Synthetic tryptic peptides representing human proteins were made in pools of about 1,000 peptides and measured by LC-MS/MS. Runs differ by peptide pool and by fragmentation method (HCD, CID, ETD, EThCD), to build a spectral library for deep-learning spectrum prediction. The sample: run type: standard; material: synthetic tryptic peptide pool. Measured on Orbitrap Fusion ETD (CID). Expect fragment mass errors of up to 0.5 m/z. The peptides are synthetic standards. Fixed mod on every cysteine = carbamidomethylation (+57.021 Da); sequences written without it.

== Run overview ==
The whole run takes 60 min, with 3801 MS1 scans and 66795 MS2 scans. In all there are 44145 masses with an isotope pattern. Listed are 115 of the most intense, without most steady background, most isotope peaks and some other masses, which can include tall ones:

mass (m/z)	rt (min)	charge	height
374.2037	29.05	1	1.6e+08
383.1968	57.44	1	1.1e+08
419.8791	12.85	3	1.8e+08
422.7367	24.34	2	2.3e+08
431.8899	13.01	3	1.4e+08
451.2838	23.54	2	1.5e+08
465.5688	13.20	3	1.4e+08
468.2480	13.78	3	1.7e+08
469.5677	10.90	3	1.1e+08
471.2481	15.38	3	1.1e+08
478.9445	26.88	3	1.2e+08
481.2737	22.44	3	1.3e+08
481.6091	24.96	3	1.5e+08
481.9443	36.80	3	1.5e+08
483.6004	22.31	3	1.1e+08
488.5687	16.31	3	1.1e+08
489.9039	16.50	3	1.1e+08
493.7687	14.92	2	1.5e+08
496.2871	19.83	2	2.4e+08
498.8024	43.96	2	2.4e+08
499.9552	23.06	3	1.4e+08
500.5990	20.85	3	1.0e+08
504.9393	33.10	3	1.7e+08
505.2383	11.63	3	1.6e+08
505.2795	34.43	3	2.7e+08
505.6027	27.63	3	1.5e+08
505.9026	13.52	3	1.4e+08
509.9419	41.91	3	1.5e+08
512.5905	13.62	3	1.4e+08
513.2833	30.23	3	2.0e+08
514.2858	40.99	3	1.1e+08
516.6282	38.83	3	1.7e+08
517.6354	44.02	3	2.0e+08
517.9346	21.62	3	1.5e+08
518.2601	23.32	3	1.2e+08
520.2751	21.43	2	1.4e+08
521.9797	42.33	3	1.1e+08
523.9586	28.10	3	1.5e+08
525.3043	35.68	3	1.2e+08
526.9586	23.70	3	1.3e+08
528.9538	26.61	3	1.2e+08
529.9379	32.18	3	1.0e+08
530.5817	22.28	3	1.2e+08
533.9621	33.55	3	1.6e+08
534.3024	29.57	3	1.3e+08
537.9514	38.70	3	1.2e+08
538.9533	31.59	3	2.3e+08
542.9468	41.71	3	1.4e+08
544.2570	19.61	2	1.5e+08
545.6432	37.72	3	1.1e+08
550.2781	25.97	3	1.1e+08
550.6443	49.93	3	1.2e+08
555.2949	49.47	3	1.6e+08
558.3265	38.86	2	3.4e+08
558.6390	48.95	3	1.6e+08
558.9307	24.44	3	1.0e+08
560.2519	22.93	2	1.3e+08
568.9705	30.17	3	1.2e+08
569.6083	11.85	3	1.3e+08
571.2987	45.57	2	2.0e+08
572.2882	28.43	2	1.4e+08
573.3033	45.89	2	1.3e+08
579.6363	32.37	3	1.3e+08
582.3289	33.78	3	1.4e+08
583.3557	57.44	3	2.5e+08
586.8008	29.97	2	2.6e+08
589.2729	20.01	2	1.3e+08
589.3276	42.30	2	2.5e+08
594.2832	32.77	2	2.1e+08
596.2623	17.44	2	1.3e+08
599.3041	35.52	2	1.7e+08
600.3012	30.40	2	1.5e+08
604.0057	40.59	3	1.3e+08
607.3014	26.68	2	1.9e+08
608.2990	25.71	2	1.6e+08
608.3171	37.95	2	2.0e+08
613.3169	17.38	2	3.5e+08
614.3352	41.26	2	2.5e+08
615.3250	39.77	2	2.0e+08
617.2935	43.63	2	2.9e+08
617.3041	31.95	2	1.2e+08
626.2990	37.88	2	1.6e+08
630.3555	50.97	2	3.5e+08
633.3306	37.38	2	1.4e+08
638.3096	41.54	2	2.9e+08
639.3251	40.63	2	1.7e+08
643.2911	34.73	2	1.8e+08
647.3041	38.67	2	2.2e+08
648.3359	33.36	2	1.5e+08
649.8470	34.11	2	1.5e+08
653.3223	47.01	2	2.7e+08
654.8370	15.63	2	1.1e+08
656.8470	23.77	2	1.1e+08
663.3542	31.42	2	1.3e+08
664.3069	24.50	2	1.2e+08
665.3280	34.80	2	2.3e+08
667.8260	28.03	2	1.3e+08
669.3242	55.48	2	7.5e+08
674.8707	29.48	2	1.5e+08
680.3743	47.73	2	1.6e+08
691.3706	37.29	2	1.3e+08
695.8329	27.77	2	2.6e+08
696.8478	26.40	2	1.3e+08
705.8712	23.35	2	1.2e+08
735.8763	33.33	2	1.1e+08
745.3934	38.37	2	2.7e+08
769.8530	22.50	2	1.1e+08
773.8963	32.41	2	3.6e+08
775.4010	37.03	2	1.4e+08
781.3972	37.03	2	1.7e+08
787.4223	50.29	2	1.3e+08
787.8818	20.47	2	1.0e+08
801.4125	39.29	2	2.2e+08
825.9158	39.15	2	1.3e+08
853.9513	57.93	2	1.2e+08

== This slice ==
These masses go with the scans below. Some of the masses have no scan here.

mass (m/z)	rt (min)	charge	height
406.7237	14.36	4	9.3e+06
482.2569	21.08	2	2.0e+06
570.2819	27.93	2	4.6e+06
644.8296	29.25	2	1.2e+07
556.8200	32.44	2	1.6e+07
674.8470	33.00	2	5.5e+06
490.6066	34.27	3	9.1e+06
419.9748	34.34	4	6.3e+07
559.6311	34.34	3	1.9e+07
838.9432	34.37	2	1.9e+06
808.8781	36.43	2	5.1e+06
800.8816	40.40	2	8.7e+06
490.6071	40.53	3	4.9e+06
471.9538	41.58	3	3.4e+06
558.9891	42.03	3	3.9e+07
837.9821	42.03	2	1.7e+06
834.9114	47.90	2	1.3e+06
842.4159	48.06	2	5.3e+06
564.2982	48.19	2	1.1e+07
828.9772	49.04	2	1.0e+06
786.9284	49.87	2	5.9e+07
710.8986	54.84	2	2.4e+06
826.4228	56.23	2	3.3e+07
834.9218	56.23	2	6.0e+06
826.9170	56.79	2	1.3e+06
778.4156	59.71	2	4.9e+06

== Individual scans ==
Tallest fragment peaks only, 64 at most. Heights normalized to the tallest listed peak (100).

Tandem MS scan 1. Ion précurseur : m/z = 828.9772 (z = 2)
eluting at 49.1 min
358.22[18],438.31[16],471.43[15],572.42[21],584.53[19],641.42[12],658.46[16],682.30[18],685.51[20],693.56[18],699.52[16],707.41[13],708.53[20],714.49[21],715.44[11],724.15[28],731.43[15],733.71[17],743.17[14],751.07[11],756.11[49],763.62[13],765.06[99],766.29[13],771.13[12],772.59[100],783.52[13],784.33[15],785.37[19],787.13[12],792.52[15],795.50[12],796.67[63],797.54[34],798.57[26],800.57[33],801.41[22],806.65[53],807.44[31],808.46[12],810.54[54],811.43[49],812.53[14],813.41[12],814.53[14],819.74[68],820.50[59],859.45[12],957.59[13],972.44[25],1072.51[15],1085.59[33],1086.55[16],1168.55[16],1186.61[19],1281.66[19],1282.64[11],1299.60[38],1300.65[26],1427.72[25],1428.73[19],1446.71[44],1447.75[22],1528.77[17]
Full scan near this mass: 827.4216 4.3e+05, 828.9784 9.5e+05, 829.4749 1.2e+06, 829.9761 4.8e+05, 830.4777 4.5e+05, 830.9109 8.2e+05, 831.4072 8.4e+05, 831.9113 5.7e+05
Assigned peaks: -
Possible peptides: no confident match

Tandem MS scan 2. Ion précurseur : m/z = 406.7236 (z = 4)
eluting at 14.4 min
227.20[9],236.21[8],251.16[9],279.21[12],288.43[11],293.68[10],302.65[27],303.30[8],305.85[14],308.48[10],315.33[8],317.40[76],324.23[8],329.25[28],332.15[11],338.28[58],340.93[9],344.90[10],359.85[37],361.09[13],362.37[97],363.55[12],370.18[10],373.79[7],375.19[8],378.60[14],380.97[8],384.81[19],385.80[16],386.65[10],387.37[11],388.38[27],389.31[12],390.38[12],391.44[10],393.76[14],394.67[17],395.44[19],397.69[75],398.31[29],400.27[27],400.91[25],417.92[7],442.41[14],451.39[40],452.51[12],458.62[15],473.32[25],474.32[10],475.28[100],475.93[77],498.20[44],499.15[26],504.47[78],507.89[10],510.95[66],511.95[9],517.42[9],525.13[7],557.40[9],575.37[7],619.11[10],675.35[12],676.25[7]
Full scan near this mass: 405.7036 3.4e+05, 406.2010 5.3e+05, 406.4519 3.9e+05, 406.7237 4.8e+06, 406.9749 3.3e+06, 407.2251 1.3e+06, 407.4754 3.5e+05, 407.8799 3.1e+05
Assigned peaks:
mz,ion
288.43,y2 +IR
473.32,y4 +GK
362.37,y6 2+ +LH
317.40,y8 3+ +PE
510.95,y9 2+ +A
575.37,y10 2+ +E
619.11,y11 2+ +S
504.47,y13 3+ +HH
251.16,b2 +LH
388.38,b3 +H
675.35,b6 +SEA
338.28,b6 2+
451.39,b8 2+ +PE
507.89,b9 2+ +L
417.92,y7-H2O 2+
370.18,b3-H2O
475.28,b4 or y8 2+
474.32,y4 isotope
Possible peptides: {"LHHSEAPELHGKIR": "firm"}

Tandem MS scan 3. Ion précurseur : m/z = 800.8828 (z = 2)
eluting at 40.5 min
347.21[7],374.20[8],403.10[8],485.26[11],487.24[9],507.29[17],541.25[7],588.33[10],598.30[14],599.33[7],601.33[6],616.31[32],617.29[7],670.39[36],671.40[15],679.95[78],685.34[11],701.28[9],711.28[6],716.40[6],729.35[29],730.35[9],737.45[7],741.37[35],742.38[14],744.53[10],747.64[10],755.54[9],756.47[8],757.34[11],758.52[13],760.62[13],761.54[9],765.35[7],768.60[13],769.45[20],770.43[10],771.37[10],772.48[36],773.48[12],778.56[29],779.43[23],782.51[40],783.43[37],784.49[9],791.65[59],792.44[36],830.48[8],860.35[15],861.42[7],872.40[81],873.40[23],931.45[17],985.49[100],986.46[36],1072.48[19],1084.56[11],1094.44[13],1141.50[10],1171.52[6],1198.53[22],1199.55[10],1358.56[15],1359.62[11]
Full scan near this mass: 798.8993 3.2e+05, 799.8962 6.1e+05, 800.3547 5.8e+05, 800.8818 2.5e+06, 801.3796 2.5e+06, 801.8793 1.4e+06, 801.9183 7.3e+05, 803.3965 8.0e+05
Assigned peaks:
mz,ion
347.21,y3 +SLK
507.29,y4 +C
670.39,y5 +Y
741.37,y6 +A
872.40,y7 +M
985.49,y8 +I
1084.56,y9 +V
1141.50,y10 +G
1198.53,y11 +G
1358.56,y12 +C
679.95,y12 2+
744.53,y13 2+ +E
403.10,b3 +LEC
616.31,b6 +GGV
729.35,b7 +I
860.35,b8 +M
931.45,b9 +A
1094.44,b10 +Y
598.30,b6-H2O
711.28,b7-H2O
588.33,a6
791.65,precursor-H2O 2+
599.33,b6-H2O isotope
617.29,b6 isotope
671.40,y5 isotope
730.35,b7 isotope
742.38,y6 isotope
861.42,b8 isotope
873.40,y7 isotope
986.46,y8 isotope
1199.55,y11 isotope
1359.62,y12 isotope
Possible peptides: {"LECGGVIMAYCSLK": "firm"}

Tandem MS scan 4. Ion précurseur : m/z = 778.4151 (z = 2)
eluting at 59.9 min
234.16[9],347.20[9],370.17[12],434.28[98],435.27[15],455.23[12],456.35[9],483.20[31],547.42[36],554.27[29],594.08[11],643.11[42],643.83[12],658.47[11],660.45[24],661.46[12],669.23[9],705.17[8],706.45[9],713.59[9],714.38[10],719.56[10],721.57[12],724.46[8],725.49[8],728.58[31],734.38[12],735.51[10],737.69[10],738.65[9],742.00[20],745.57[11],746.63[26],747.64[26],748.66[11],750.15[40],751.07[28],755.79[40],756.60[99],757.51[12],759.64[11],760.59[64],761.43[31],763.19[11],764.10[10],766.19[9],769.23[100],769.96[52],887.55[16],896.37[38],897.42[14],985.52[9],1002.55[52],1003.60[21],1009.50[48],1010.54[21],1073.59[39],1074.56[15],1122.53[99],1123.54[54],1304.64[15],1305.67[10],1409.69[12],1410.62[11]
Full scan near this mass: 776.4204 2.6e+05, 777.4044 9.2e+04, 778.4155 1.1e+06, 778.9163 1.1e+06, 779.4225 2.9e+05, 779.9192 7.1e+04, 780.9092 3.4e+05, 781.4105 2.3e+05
Assigned peaks:
mz,ion
234.16,y2 +SK
347.20,y3 +L
434.28,y4 +S
547.42,y5 +I
660.45,y6 +L
887.55,y8 +NL
1002.55,y9 +D
1073.59,y10 +A
594.08,y11 2+ +L
658.47,y12 2+ +E
370.17,b3 +(pyro)-QEE
483.20,b4 +L
554.27,b5 +A
669.23,b6 +D
896.37,b8 +NL
1009.50,b9 +L
1122.53,b10 +I
1409.69,b13 +SLS
985.52,y9-NH3
1304.64,b12-H2O
455.23,a4
769.23,precursor-H2O 2+
435.27,y4 isotope
661.46,y6 isotope
897.42,b8 isotope
1003.60,y9 isotope
1010.54,b9 isotope
1074.56,y10 isotope
1123.54,b10 isotope
1410.62,b13 isotope
Possible peptides: {"(pyro)-QEELADNLLISLSK": "firm"}

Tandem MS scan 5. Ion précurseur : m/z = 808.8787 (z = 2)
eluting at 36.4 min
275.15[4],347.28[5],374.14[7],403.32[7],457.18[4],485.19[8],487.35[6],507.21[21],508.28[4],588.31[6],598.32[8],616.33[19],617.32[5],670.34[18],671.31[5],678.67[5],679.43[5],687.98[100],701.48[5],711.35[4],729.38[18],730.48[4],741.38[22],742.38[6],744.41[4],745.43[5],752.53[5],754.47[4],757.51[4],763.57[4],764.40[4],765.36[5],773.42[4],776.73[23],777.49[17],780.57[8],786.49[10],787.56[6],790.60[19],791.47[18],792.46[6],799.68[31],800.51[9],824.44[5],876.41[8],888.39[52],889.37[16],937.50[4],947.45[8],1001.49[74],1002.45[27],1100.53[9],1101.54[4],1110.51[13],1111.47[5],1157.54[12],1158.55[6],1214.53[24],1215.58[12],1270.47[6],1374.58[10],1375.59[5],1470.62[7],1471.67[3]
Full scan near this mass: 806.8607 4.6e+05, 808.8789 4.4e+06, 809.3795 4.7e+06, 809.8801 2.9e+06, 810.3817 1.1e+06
Compared with scan 3, this peptide measures about 15.99 Da heavier. The peaks in common include that scan's b3, b6, b7, y3, y4, y5 and y6. Shifted by that mass: scan 3's b8 to 876.41, b9 to 947.45, b10 to 1110.51, y7 to 888.39, y8 to 1001.49.
Assigned peaks:
mz,ion
347.28,y3 +SLK
507.21,y4 +C
670.34,y5 +Y
741.38,y6 +A
888.39,y7 +M(ox)
1001.49,y8 +I
1100.53,y9 +V
1157.54,y10 +G
1214.53,y11 +G
1374.58,y12 +C
687.98,y12 2+
752.53,y13 2+ +E
403.32,b3 +LEC
616.33,b6 +GGV
729.38,b7 +I
876.41,b8 +M(ox)
947.45,b9 +A
1110.51,b10 +Y
1270.47,b11 +C
1470.62,b13 +SL
598.32,b6-H2O
711.35,b7-H2O
588.31,a6
799.68,precursor-H2O 2+
508.28,y4 isotope
617.32,b6 isotope
671.31,y5 isotope
730.48,b7 isotope
742.38,y6 isotope
889.37,y7 isotope
1002.45,y8 isotope
1101.54,y9 isotope
1111.47,b10 isotope
1158.55,y10 isotope
1215.58,y11 isotope
1375.59,y12 isotope
1471.67,b13 isotope
Possible peptides: {"LECGGVIM(ox)AYCSLK": "firm"}

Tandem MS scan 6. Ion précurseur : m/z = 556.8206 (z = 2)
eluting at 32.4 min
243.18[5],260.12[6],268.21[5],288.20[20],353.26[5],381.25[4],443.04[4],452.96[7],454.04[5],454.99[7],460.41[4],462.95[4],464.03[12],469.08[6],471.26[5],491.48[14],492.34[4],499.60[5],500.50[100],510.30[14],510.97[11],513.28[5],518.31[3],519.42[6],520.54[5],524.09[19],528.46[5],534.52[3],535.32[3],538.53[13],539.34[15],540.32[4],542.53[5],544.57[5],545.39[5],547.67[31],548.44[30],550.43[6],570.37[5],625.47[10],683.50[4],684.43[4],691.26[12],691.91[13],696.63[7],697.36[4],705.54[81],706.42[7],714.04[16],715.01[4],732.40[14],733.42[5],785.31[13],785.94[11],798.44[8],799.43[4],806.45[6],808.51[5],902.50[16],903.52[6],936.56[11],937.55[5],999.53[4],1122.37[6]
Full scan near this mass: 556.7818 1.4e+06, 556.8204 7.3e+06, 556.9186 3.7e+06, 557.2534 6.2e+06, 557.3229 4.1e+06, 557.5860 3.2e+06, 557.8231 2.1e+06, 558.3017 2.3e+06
Assigned peaks:
mz,ion
732.40,y7
902.50,y9 +GL
999.53,y10 +P
500.50,y10 2+
268.21,b3 +IPG
381.25,b4 +L
808.51,b8
936.56,b9 +Q
288.20,y3-NH3
491.48,y10-H2O 2+
353.26,a4
547.67,precursor-H2O 2+
733.42,y7 isotope
903.52,y9 isotope
937.55,b9 isotope
Possible peptides: {"IPGLGKELQTG": "firm"}

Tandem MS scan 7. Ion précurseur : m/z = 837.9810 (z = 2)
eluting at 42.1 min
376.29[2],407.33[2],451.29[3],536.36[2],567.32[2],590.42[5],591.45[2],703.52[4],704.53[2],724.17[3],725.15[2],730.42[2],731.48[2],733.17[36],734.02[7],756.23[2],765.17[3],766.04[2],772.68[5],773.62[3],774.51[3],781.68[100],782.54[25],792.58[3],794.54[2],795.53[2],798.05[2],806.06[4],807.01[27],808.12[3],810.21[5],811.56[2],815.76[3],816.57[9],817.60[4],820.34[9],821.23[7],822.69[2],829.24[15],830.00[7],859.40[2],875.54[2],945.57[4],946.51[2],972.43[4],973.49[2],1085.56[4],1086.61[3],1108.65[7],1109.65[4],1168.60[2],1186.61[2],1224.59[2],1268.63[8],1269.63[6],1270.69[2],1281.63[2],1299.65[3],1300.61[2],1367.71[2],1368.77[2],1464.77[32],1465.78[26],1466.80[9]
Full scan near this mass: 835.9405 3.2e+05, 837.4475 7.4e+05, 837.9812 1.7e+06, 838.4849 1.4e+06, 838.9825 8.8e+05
Assigned peaks:
mz,ion
376.29,y3 +KTK
590.42,y5 +TL
703.52,y6 +I
816.57,y7 +I
945.57,y8 +E
1108.65,y9 +Y
1268.63,y10 +C
1367.71,y11 +V
1464.77,y12 +P
733.17,y12 2+
781.68,y13 2+ +P
407.33,b4
567.32,b5 +C
730.42,b6 +Y
859.40,b7 +E
972.43,b8 +I
1085.56,b9 +I
1186.61,b10 +T
1299.65,b11 +L
1168.60,b10-H2O
1281.63,b11-H2O
829.24,precursor-H2O 2+
591.45,y5 isotope
704.53,y6 isotope
817.60,y7 isotope
946.51,y8 isotope
973.49,b8 isotope
1086.61,b9 isotope
1109.65,y9 isotope
1269.63,y10 isotope
1300.61,b11 isotope
1368.77,y11 isotope
1465.78,y12 isotope
Possible peptides: {"LPPVCYEIITLKTK": "firm"}

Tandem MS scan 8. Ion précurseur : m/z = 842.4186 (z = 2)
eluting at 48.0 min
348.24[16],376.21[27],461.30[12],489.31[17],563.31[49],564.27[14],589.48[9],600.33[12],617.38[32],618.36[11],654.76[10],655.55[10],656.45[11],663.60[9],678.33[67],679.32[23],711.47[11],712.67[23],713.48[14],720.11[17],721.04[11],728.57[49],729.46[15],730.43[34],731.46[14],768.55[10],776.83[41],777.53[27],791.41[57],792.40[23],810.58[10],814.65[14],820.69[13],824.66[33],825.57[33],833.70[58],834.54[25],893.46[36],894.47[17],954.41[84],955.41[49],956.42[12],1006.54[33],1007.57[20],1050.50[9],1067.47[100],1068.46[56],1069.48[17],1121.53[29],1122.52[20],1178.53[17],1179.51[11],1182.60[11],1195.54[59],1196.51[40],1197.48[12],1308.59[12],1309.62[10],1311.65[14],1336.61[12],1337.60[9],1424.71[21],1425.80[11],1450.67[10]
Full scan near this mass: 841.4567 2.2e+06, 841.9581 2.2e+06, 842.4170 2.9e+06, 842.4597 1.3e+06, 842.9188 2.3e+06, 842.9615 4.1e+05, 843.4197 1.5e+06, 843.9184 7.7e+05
Assigned peaks:
mz,ion
563.31,y5
678.33,y6 +D
791.41,y7 +I
954.41,y8 +M(diox)
1067.47,y9 +L
1195.54,y10 +Q
1308.59,y11 +L
654.76,y11 2+
728.57,y12 2+ +F
376.21,b3 +LDF
489.31,b4 +L
617.38,b5 +Q
730.43,b6 +L
893.46,b7 +M(diox)
1006.54,b8 +I
1121.53,b9 +D
1336.61,b11 +SQ
1450.67,b12 +N
1050.50,y9-NH3
1178.53,y10-NH3
600.33,b5-NH3
461.30,a4
348.24,y3 or a3
589.48,y10-H2O 2+ or a5
833.70,precursor-H2O 2+
564.27,y5 isotope
618.36,b5 isotope
679.32,y6 isotope
731.46,b6 isotope
792.40,y7 isotope
894.47,b7 isotope
955.41,y8 isotope
1007.57,b8 isotope
1068.46,y9 isotope
1122.52,b9 isotope
1179.51,y10-NH3 isotope
1196.51,y10 isotope
1309.62,y11 isotope
1337.60,b11 isotope
Possible peptides: {"LDFLQLM(diox)IDSQNSK": "good"}

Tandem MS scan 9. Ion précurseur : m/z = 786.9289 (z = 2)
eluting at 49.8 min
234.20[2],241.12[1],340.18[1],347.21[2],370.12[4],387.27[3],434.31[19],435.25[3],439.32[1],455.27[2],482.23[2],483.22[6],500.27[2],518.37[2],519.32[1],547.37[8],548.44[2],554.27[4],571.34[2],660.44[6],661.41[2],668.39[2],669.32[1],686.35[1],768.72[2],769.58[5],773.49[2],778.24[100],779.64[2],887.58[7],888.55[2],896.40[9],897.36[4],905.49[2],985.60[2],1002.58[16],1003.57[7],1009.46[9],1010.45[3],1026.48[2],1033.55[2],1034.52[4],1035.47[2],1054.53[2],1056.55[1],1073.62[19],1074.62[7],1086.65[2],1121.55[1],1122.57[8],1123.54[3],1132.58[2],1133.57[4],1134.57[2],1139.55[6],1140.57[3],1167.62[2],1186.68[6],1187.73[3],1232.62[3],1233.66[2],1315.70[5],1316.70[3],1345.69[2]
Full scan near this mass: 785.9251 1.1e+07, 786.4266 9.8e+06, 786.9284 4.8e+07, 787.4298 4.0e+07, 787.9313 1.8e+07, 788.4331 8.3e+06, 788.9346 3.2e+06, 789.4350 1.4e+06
Compared with scan 4, the neutral mass is about 17.03 Da heavier. The peaks in common include that scan's y3, y4, y5, y6, y8, y9 and y10. Shifted by that mass: that scan's b9 to 1026.48, b10 to 1139.55.
Assigned peaks:
mz,ion
347.21,y3 +LSK
434.31,y4 +S
547.37,y5 +I
660.44,y6 +L
773.49,y7 +L
887.58,y8 +N
1002.58,y9 +D
1073.62,y10 +A
1186.68,y11 +L
1315.70,y12 +E
1026.48,b9
1139.55,b10 +I
370.12,b3-NH3
483.22,b4-NH3
554.27,b5-NH3
896.40,b8-NH3
1009.46,b9-NH3
1122.57,b10-NH3
778.24,precursor-H2O 2+
435.25,y4 isotope
548.44,y5 isotope
661.41,y6 isotope
888.55,y8 isotope
897.36,b8-NH3 isotope
1003.57,y9 isotope
1010.45,b9-NH3 isotope
1074.62,y10 isotope
1123.54,b10-NH3 isotope
1140.57,b10 isotope
1187.73,y11 isotope
1316.70,y12 isotope
Possible peptides: {"QEELADNLLISLSK": "firm"}

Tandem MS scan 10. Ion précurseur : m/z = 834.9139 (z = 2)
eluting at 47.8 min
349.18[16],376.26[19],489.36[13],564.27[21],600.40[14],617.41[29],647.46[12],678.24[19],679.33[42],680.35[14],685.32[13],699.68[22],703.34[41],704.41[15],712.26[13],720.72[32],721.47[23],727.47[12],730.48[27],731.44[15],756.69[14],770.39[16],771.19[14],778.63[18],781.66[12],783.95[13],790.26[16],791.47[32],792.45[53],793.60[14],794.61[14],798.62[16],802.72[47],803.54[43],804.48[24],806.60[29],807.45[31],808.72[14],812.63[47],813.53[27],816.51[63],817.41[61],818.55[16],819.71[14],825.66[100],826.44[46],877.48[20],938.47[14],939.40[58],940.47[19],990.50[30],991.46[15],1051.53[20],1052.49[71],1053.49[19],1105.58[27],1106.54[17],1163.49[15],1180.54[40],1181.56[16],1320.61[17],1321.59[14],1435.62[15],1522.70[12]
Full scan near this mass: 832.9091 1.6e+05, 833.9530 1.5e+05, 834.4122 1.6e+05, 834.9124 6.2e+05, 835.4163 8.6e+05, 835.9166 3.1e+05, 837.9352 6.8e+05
Relative to scan 8, this peptide measures about 15.01 Da lighter. The peaks in common include scan 8's b3, b4, b5 and b6. Moved by the same mass, divided by the ion's charge: that scan's b12 to 1435.62, y8 to 939.40, y9 to 1052.49, y10 to 1180.54, y11 2+ to 647.46.
Assigned peaks:
mz,ion
349.18,y3 +N(deam)SK
564.27,y5 +SQ
679.33,y6 +D
792.45,y7 +I
939.40,y8 +M(ox)
1052.49,y9 +L
1180.54,y10 +Q
647.46,y11 2+ +L
720.72,y12 2+ +F
778.63,y13 2+ +D
376.26,b3 +LDF
489.36,b4 +L
617.41,b5 +Q
730.48,b6 +L
877.48,b7 +M(ox)
990.50,b8 +I
1105.58,b9 +D
1320.61,b11 +SQ
1435.62,b12 +N(deam)
1522.70,b13 +S
1163.49,y10-NH3
600.40,b5-NH3
825.66,precursor-H2O 2+
680.35,y6 isotope
731.44,b6 isotope
793.60,y7 isotope
940.47,y8 isotope
991.46,b8 isotope
1053.49,y9 isotope
1106.54,b9 isotope
1181.56,y10 isotope
1321.59,b11 isotope
Possible peptides: {"LDFLQLM(ox)IDSQN(deam)SK": "good"}

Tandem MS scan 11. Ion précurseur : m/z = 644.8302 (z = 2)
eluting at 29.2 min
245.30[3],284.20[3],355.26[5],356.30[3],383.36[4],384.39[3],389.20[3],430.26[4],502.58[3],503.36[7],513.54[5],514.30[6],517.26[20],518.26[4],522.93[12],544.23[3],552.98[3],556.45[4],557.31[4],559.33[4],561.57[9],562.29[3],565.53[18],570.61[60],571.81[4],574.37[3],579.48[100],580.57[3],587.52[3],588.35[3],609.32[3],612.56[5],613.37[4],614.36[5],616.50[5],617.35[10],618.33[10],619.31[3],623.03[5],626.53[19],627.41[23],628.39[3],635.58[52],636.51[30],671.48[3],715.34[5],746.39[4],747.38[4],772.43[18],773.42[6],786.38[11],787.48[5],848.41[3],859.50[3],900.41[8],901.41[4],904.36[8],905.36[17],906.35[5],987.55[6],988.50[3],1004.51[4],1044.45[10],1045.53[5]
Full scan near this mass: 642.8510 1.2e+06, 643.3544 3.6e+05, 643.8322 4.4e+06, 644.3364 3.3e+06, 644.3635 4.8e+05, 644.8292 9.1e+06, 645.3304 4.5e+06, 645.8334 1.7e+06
Assigned peaks:
mz,ion
245.30,y2 +LL
389.20,y4 +SG
503.36,y5 +N
574.37,y6 +A
772.43,y8 +PT
859.50,y9 +S
430.26,b4
517.26,b5 +S
614.36,b6 +P
715.34,b7 +T
786.38,b8 +A
900.41,b9 +N
987.55,b10 +S
1044.45,b11 +G
522.93,b11 2+
579.48,b12 2+ +L
284.20,y3-H2O
557.31,y6-NH3
635.58,precursor-H2O 2+
518.26,b5 isotope
773.42,y8 isotope
787.48,b8 isotope
901.41,b9 isotope
988.50,b10 isotope
1045.53,b11 isotope
Possible peptides: {"SDRASPTANSGLL": "firm"}

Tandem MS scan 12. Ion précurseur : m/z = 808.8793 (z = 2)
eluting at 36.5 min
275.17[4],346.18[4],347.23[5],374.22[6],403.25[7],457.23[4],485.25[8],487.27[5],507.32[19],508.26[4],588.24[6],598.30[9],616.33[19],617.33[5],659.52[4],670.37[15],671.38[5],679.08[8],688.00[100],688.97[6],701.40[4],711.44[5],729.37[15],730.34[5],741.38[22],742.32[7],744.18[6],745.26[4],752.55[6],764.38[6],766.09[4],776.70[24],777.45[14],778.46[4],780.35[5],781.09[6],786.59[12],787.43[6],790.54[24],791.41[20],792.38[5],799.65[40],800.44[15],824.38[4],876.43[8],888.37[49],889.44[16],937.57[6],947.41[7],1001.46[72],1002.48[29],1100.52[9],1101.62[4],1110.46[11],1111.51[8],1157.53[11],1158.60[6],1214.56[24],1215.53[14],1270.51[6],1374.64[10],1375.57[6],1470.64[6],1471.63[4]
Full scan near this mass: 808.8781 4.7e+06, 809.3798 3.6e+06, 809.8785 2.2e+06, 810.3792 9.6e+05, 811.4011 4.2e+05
The same precursor as scan 5 and at about the same time. Shared peaks include scan 5's y7, y8, y9, y10, y11, y12, y12 2+ and y13 2+.
Assigned peaks:
mz,ion
347.23,y3 +SLK
507.32,y4 +C
670.37,y5 +Y
741.38,y6 +A
888.37,y7 +M(ox)
1001.46,y8 +I
1100.52,y9 +V
1157.53,y10 +G
1214.56,y11 +G
1374.64,y12 +C
688.00,y12 2+
752.55,y13 2+ +E
403.25,b3 +LEC
616.33,b6 +GGV
729.37,b7 +I
876.43,b8 +M(ox)
947.41,b9 +A
1110.46,b10 +Y
1270.51,b11 +C
1470.64,b13 +SL
598.30,b6-H2O
711.44,b7-H2O
588.24,a6
701.40,a7
799.65,precursor-H2O 2+
508.26,y4 isotope
617.33,b6 isotope
671.38,y5 isotope
730.34,b7 isotope
742.32,y6 isotope
889.44,y7 isotope
1002.48,y8 isotope
1101.62,y9 isotope
1111.51,b10 isotope
1158.60,y10 isotope
1215.53,y11 isotope
1375.57,y12 isotope
1471.63,b13 isotope
Possible peptides: {"LECGGVIM(ox)AYCSLK": "firm"}

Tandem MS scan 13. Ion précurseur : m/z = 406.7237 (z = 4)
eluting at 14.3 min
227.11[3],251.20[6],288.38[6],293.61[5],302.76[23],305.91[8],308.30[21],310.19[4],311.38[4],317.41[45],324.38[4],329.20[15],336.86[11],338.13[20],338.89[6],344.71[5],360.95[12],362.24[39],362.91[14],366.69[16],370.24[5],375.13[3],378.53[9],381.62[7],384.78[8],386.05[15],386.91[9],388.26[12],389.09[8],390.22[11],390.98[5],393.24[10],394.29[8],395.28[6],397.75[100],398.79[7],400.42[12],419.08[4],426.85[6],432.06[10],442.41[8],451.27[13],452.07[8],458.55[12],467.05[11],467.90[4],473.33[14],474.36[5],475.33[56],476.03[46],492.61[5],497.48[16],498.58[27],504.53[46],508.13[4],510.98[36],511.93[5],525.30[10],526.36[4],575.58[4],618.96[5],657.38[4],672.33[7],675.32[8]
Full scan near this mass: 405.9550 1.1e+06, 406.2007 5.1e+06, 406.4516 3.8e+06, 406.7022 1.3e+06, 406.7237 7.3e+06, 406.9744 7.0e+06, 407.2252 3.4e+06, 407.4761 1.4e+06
Same precursor as scan 2 and at about the same time. Shared peaks include that scan's b8 2+, y2, y4, y6 2+, y8 3+, y9 2+, y11 2+ and y13 3+.
Assigned peaks:
mz,ion
288.38,y2 +IR
473.33,y4 +GK
305.91,y5 2+ +H
362.24,y6 2+ +L
426.85,y7 2+ +E
317.41,y8 3+ +P
510.98,y9 2+ +A
618.96,y11 2+ +SE
504.53,y13 3+ +HH
251.20,b2 +LH
388.26,b3 +H
302.76,b5 2+ +SE
675.32,b6 +A
451.27,b8 2+ +PE
384.78,b10 3+ +LH
370.24,b3-H2O
657.38,b6-H2O
475.33,b4 or y8 2+
474.36,y4 isotope
Possible peptides: {"LHHSEAPELHGKIR": "firm"}

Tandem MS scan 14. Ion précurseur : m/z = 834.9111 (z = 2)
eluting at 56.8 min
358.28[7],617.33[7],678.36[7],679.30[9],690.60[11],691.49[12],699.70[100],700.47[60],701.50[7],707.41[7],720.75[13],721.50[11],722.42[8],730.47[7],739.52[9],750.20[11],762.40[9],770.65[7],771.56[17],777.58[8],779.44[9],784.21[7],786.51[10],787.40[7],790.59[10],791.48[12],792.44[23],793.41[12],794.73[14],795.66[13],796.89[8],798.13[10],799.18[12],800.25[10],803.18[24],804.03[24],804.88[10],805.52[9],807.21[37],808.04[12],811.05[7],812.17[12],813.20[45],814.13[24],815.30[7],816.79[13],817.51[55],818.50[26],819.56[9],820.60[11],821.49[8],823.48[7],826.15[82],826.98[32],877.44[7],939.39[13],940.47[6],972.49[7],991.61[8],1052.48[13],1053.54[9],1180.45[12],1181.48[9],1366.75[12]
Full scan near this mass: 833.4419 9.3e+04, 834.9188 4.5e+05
Same precursor as scan 10, but 9 min later. Recurring here: scan 10's b6, b7, y6, y7, y8, y9, y10 and y12 2+.
Assigned peaks:
mz,ion
679.30,y6
792.44,y7 +I
939.39,y8 +M(ox)
1052.48,y9 +L
1180.45,y10 +Q
720.75,y12 2+ +FL
617.33,b5
730.47,b6 +L
877.44,b7 +M(ox)
358.28,b3-H2O
972.49,b8-H2O
826.15,precursor-H2O 2+
793.41,y7 isotope
940.47,y8 isotope
1053.54,y9 isotope
1181.48,y10 isotope
Possible peptides: {"LDFLQLM(ox)IDSQN(deam)SK": "fair", "LDFLQLM(ox)IDSQ(deam)NSK": "speculative"}

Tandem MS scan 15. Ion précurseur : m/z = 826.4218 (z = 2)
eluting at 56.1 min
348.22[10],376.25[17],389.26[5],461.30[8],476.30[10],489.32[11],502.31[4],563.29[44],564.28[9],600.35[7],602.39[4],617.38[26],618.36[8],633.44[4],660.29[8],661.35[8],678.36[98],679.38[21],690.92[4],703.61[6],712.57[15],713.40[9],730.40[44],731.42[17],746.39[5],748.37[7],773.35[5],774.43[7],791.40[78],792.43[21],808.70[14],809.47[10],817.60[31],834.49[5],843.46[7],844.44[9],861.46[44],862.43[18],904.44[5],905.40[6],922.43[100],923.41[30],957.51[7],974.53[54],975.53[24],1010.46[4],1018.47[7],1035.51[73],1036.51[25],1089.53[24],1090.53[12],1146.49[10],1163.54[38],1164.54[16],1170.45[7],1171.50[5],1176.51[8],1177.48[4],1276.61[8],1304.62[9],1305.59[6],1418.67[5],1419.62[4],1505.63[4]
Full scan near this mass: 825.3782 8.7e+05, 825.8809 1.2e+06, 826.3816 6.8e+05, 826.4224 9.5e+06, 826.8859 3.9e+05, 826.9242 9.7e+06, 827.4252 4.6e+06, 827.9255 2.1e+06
Compared with scan 8, this peptide measures about 31.99 Da lighter. The peaks in common include scan 8's b3, b4, b5, b6, y5, y6 and y7. Moved by the same mass: scan 8's b7 to 861.46, b8 to 974.53, b9 to 1089.53, b11 to 1304.62, b12 to 1418.67.
Assigned peaks:
mz,ion
476.30,y4
563.29,y5 +S
678.36,y6 +D
791.40,y7 +I
922.43,y8 +M
1035.51,y9 +L
1163.54,y10 +Q
1276.61,y11 +L
712.57,y12 2+ +F
376.25,b3 +LDF
489.32,b4 +L
617.38,b5 +Q
730.40,b6 +L
861.46,b7 +M
974.53,b8 +I
1089.53,b9 +D
1176.51,b10 +S
1304.62,b11 +Q
1418.67,b12 +N
1505.63,b13 +S
660.29,y6-H2O
661.35,y6-NH3
773.35,y7-H2O
774.43,y7-NH3
904.44,y8-H2O
905.40,y8-NH3
1018.47,y9-NH3
1146.49,y10-NH3
600.35,b5-NH3
843.46,b7-H2O
844.44,b7-NH3
957.51,b8-NH3
461.30,a4
348.22,y3 or a3
817.60,precursor-H2O 2+
564.28,y5 isotope
618.36,b5 isotope
679.38,y6 isotope
731.42,b6 isotope
792.43,y7 isotope
862.43,b7 isotope
923.41,y8 isotope
975.53,b8 isotope
1036.51,y9 isotope
1090.53,b9 isotope
1164.54,y10 isotope
1177.48,b10 isotope
1305.59,b11 isotope
1419.62,b12 isotope
Possible peptides: {"LDFLQLMIDSQNSK": "firm"}

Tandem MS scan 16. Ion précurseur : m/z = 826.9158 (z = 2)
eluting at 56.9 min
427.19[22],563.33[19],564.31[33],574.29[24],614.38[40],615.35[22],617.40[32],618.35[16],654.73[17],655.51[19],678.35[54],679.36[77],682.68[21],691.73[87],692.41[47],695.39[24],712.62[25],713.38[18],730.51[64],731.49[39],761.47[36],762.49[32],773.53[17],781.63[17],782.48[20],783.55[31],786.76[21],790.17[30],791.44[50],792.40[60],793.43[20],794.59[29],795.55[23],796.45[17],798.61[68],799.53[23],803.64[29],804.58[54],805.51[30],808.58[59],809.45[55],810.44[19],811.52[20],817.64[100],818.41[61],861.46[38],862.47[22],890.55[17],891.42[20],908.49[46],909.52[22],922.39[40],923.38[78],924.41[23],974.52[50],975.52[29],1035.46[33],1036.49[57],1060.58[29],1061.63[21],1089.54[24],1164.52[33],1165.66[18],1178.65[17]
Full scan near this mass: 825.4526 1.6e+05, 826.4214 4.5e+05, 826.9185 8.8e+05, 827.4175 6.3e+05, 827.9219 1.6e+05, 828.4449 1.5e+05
Against scan 15, this peptide measures about 0.99 Da heavier. Recurring here: scan 15's b5, b6, b7, b8 and b9.
Assigned peaks:
mz,ion
564.31,y5
679.36,y6 +D
792.40,y7 +I
923.38,y8 +M
1036.49,y9 +L
1164.52,y10 +Q
617.40,b5
730.51,b6 +L
861.46,b7 +M
974.52,b8 +I
1089.54,b9 +D
817.64,precursor-H2O 2+
618.35,b5 isotope
731.49,b6 isotope
793.43,y7 isotope
862.47,b7 isotope
924.41,y8 isotope
975.52,b8 isotope
1165.66,y10 isotope
Possible peptides: {"LDFLQLMIDSQN(deam)SK": "fair", "LDFLQLMIDSQ(deam)NSK": "speculative"}

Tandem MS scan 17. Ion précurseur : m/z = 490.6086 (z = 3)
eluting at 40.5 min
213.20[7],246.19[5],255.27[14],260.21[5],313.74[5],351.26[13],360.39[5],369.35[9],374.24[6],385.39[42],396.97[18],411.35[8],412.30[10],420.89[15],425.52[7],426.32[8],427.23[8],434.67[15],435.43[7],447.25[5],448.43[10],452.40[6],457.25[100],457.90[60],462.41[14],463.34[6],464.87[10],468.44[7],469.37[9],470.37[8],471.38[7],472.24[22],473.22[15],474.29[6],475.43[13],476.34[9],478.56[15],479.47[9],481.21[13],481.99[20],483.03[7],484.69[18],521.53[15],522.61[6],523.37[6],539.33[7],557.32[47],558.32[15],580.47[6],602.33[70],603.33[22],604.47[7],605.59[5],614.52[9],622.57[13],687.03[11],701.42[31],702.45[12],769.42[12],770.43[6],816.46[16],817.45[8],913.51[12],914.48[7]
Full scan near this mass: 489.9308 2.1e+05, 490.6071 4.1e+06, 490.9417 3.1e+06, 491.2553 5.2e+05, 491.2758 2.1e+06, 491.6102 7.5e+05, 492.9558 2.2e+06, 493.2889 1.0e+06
Assigned peaks:
mz,ion
260.21,y2 +LK
374.24,y3 +N
602.33,y5 +DL
701.42,y6 +V
351.26,y6 2+
816.46,y7 +D
913.51,y8 +P
457.25,y8 2+
687.03,y12 2+
426.32,b4
557.32,b5 +M
769.42,b7 +PD
385.39,b7 2+
434.67,b8 2+ +V
448.43,y8-H2O 2+
539.33,b5-H2O
484.69,precursor-H2O 3+
558.32,b5 isotope
603.33,y5 isotope
702.45,y6 isotope
770.43,b7 isotope
817.45,y7 isotope
914.48,y8 isotope
Possible peptides: {"PKISMPDVDLNLK": "firm"}

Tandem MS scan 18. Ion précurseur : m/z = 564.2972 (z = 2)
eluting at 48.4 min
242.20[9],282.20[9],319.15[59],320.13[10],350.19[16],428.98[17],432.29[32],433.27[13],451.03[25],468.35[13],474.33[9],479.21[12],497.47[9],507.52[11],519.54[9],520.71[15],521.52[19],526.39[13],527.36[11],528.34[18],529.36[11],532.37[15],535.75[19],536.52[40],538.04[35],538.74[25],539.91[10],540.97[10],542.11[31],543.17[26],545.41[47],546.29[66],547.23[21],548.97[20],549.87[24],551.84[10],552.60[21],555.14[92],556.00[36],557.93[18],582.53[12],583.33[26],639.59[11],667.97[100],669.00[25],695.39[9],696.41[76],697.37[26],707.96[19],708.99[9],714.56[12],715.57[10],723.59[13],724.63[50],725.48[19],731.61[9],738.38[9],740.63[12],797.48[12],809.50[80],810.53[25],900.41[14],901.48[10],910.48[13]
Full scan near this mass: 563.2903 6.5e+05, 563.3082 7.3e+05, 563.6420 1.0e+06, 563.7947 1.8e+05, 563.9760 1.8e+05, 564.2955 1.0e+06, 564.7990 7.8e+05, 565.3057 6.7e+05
Assigned peaks: -
Possible peptides: unassigned

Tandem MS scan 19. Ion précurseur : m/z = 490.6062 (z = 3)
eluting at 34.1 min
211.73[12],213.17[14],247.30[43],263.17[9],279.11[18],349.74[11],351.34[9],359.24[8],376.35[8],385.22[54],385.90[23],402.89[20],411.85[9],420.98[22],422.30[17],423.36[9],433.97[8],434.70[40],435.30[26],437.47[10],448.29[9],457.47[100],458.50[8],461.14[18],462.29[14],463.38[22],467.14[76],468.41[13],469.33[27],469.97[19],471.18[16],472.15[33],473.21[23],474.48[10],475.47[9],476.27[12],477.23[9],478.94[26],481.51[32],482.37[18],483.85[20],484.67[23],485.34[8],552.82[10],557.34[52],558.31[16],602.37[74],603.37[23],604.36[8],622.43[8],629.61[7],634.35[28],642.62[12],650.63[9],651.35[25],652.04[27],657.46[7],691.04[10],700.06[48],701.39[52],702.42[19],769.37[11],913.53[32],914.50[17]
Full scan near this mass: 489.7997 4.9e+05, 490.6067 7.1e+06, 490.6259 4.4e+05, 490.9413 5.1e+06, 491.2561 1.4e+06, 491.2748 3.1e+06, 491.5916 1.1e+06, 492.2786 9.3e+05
The same precursor as scan 17, but 6 min earlier. Shared peaks include scan 17's b7, b7 2+, b8 2+, y5, y6, y6 2+, y8 and y8 2+.
Assigned peaks:
mz,ion
602.37,y5
701.39,y6 +V
351.34,y6 2+
913.53,y8 +PD
457.47,y8 2+
557.34,b5
769.37,b7 +PD
385.22,b7 2+
434.70,b8 2+ +V
469.33,y4-H2O
376.35,b7-H2O 2+
558.31,b5 isotope
603.37,y5 isotope
702.42,y6 isotope
914.50,y8 isotope
Possible peptides: {"PKISMPDVDLNLK": "tentative"}

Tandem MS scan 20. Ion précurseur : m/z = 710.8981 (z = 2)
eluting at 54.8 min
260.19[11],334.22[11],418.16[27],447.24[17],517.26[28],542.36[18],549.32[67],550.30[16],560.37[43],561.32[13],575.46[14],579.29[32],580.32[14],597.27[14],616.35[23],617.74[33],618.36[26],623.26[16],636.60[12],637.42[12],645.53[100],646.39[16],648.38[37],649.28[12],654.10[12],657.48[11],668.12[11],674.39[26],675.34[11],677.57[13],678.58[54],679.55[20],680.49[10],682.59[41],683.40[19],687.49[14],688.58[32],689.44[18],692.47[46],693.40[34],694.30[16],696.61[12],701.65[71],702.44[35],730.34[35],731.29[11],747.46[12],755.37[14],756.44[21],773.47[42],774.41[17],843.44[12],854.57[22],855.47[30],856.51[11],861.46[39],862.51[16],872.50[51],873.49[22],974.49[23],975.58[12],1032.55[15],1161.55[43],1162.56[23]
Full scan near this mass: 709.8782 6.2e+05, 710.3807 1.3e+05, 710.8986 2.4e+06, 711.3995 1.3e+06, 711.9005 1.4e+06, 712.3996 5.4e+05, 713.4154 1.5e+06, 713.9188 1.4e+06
Assigned peaks:
mz,ion
260.19,y2 +KL
549.32,y4 +CE
648.38,y5 +V
747.46,y6 +V
861.46,y7 +N
974.49,y8 +L
617.74,y10 2+ +FL
334.22,b3 +SVF
447.24,b4 +L
560.37,b5 +L
674.39,b6 +N
773.47,b7 +V
872.50,b8 +V
1032.55,b9 +C
1161.55,b10 +E
645.53,b11 2+ +K
843.44,y7-H2O
542.36,b5-H2O
755.37,b7-H2O
756.44,b7-NH3
854.57,b8-H2O
855.47,b8-NH3
701.65,precursor-H2O 2+
550.30,y4 isotope
561.32,b5 isotope
649.28,y5 isotope
675.34,b6 isotope
774.41,b7 isotope
856.51,b8-NH3 isotope
862.51,y7 isotope
873.49,b8 isotope
975.58,y8 isotope
1162.56,b10 isotope
Possible peptides: {"SVFLLNVVCEKL": "firm"}

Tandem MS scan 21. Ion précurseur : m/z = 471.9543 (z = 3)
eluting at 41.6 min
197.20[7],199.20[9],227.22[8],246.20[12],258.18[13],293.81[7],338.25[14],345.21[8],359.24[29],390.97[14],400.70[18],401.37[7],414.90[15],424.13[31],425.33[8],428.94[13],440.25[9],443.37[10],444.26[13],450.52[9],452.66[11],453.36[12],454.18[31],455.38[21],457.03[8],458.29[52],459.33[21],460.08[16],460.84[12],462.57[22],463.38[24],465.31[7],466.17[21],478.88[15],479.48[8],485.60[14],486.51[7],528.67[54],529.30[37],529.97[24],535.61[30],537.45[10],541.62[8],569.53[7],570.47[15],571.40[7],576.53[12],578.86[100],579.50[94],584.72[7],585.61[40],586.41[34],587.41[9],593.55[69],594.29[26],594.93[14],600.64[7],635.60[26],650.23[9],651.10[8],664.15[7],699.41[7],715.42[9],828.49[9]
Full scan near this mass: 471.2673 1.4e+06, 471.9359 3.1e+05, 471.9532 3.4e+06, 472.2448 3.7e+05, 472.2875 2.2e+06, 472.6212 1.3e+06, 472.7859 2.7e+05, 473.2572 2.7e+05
Assigned peaks:
mz,ion
246.20,y2 +AR
359.24,y3 +L
699.41,y6 +IQV
535.61,y9 2+ +LKE
578.86,y10 2+ +S
635.60,y11 2+ +I
424.13,y11 3+
664.15,y12 2+ +G
258.18,b3 +SGI
345.21,b4 +S
715.42,b7 +LKE
528.67,b10 2+ +IQV
414.90,y7 2+ or b8 2+
440.25,b5-H2O or y4-H2O
458.29,y4 or b5
478.88,y8 2+ or b9 2+
586.41,y5 or b6
828.49,y7 or b8
466.17,precursor-H2O 3+
Possible peptides: {"SGISLKEIQVLAR": "firm"}

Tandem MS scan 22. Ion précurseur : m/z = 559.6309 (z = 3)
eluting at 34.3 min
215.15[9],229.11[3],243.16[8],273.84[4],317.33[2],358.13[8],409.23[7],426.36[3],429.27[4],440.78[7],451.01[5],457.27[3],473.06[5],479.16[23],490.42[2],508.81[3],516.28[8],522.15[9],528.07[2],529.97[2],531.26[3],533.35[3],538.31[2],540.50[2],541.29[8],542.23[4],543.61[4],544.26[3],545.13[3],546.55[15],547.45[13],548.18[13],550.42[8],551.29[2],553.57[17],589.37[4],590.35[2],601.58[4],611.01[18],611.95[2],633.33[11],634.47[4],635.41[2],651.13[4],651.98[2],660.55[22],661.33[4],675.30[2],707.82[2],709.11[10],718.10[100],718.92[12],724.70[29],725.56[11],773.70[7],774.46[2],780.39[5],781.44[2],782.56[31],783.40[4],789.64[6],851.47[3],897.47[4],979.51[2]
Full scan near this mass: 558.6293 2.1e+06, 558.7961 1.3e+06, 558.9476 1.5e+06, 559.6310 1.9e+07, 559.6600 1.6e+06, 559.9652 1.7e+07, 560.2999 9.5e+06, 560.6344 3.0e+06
Assigned peaks:
mz,ion
409.23,y3 +SFR
633.33,y5 +SH
780.39,y6 +F
851.47,y7 +A
426.36,y7 2+
979.51,y8 +Q
490.42,y8 2+
611.01,y10 2+ +KL
660.55,y11 2+ +V
718.10,y12 2+ +D
479.16,y12 3+
782.56,y13 2+ +E
522.15,y13 3+
243.16,b2 +LE
358.13,b3 +D
457.27,b4 +V
897.47,b8
709.11,y12-H2O 2+
215.15,a2
553.57,precursor-H2O 3+
634.47,y5 isotope
781.44,y6 isotope
Possible peptides: {"LEDVKLQAFSHSFR": "firm"}

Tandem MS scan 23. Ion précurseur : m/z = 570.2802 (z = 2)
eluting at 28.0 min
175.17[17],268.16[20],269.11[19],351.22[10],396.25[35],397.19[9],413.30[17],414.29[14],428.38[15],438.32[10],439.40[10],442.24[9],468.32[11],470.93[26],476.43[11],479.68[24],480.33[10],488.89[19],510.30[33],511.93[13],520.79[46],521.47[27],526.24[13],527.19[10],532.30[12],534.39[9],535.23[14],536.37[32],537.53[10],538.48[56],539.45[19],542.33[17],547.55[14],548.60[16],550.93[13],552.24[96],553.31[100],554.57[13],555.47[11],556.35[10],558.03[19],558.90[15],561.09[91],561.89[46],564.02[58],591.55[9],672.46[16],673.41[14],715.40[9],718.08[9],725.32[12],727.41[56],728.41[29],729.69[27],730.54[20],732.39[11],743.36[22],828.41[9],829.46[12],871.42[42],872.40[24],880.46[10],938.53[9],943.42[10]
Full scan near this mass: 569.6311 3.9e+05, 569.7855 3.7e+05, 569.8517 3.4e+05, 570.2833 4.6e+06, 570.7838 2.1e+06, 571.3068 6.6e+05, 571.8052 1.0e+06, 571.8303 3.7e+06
Assigned peaks:
mz,ion
269.11,y2 +SY
468.32,y4 +AK
725.32,y6 +WA
872.40,y7 +M(ox)
943.42,y8 +A
520.79,y9 2+ +P
268.16,b3 +VPA
672.46,b6 +M(ox)WA
743.36,b7 +A
871.42,b8 +K
397.19,y3 or b4-H2O
561.09,precursor-H2O 2+
Possible peptides: {"VPAM(ox)WAAKSY": "firm"}

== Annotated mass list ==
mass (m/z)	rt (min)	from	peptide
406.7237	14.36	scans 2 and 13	LHHSEAPELHGKIR
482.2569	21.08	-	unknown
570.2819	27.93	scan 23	VPAM(ox)WAAKSY
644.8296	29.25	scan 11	SDRASPTANSGLL
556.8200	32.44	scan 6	IPGLGKELQTG
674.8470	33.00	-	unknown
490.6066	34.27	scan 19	PKISMPDVDLNLK (uncertain)
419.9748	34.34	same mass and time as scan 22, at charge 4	LEDVKLQAFSHSFR
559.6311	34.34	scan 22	LEDVKLQAFSHSFR
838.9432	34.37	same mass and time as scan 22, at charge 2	LEDVKLQAFSHSFR
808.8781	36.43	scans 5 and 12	LECGGVIM(ox)AYCSLK
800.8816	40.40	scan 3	LECGGVIMAYCSLK
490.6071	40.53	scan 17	PKISMPDVDLNLK
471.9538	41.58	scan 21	SGISLKEIQVLAR
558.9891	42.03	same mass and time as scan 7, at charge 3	LPPVCYEIITLKTK
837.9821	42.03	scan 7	LPPVCYEIITLKTK
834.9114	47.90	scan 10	LDFLQLM(ox)IDSQN(deam)SK
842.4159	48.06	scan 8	LDFLQLM(diox)IDSQNSK
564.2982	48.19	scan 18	unknown
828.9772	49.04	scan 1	unknown
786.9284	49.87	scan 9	QEELADNLLISLSK
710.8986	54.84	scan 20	SVFLLNVVCEKL
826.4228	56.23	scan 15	LDFLQLMIDSQNSK
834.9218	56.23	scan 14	LDFLQLM(ox)IDSQN(deam)SK (uncertain)
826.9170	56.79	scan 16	LDFLQLMIDSQN(deam)SK (site uncertain)
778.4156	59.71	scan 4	(pyro)-QEELADNLLISLSK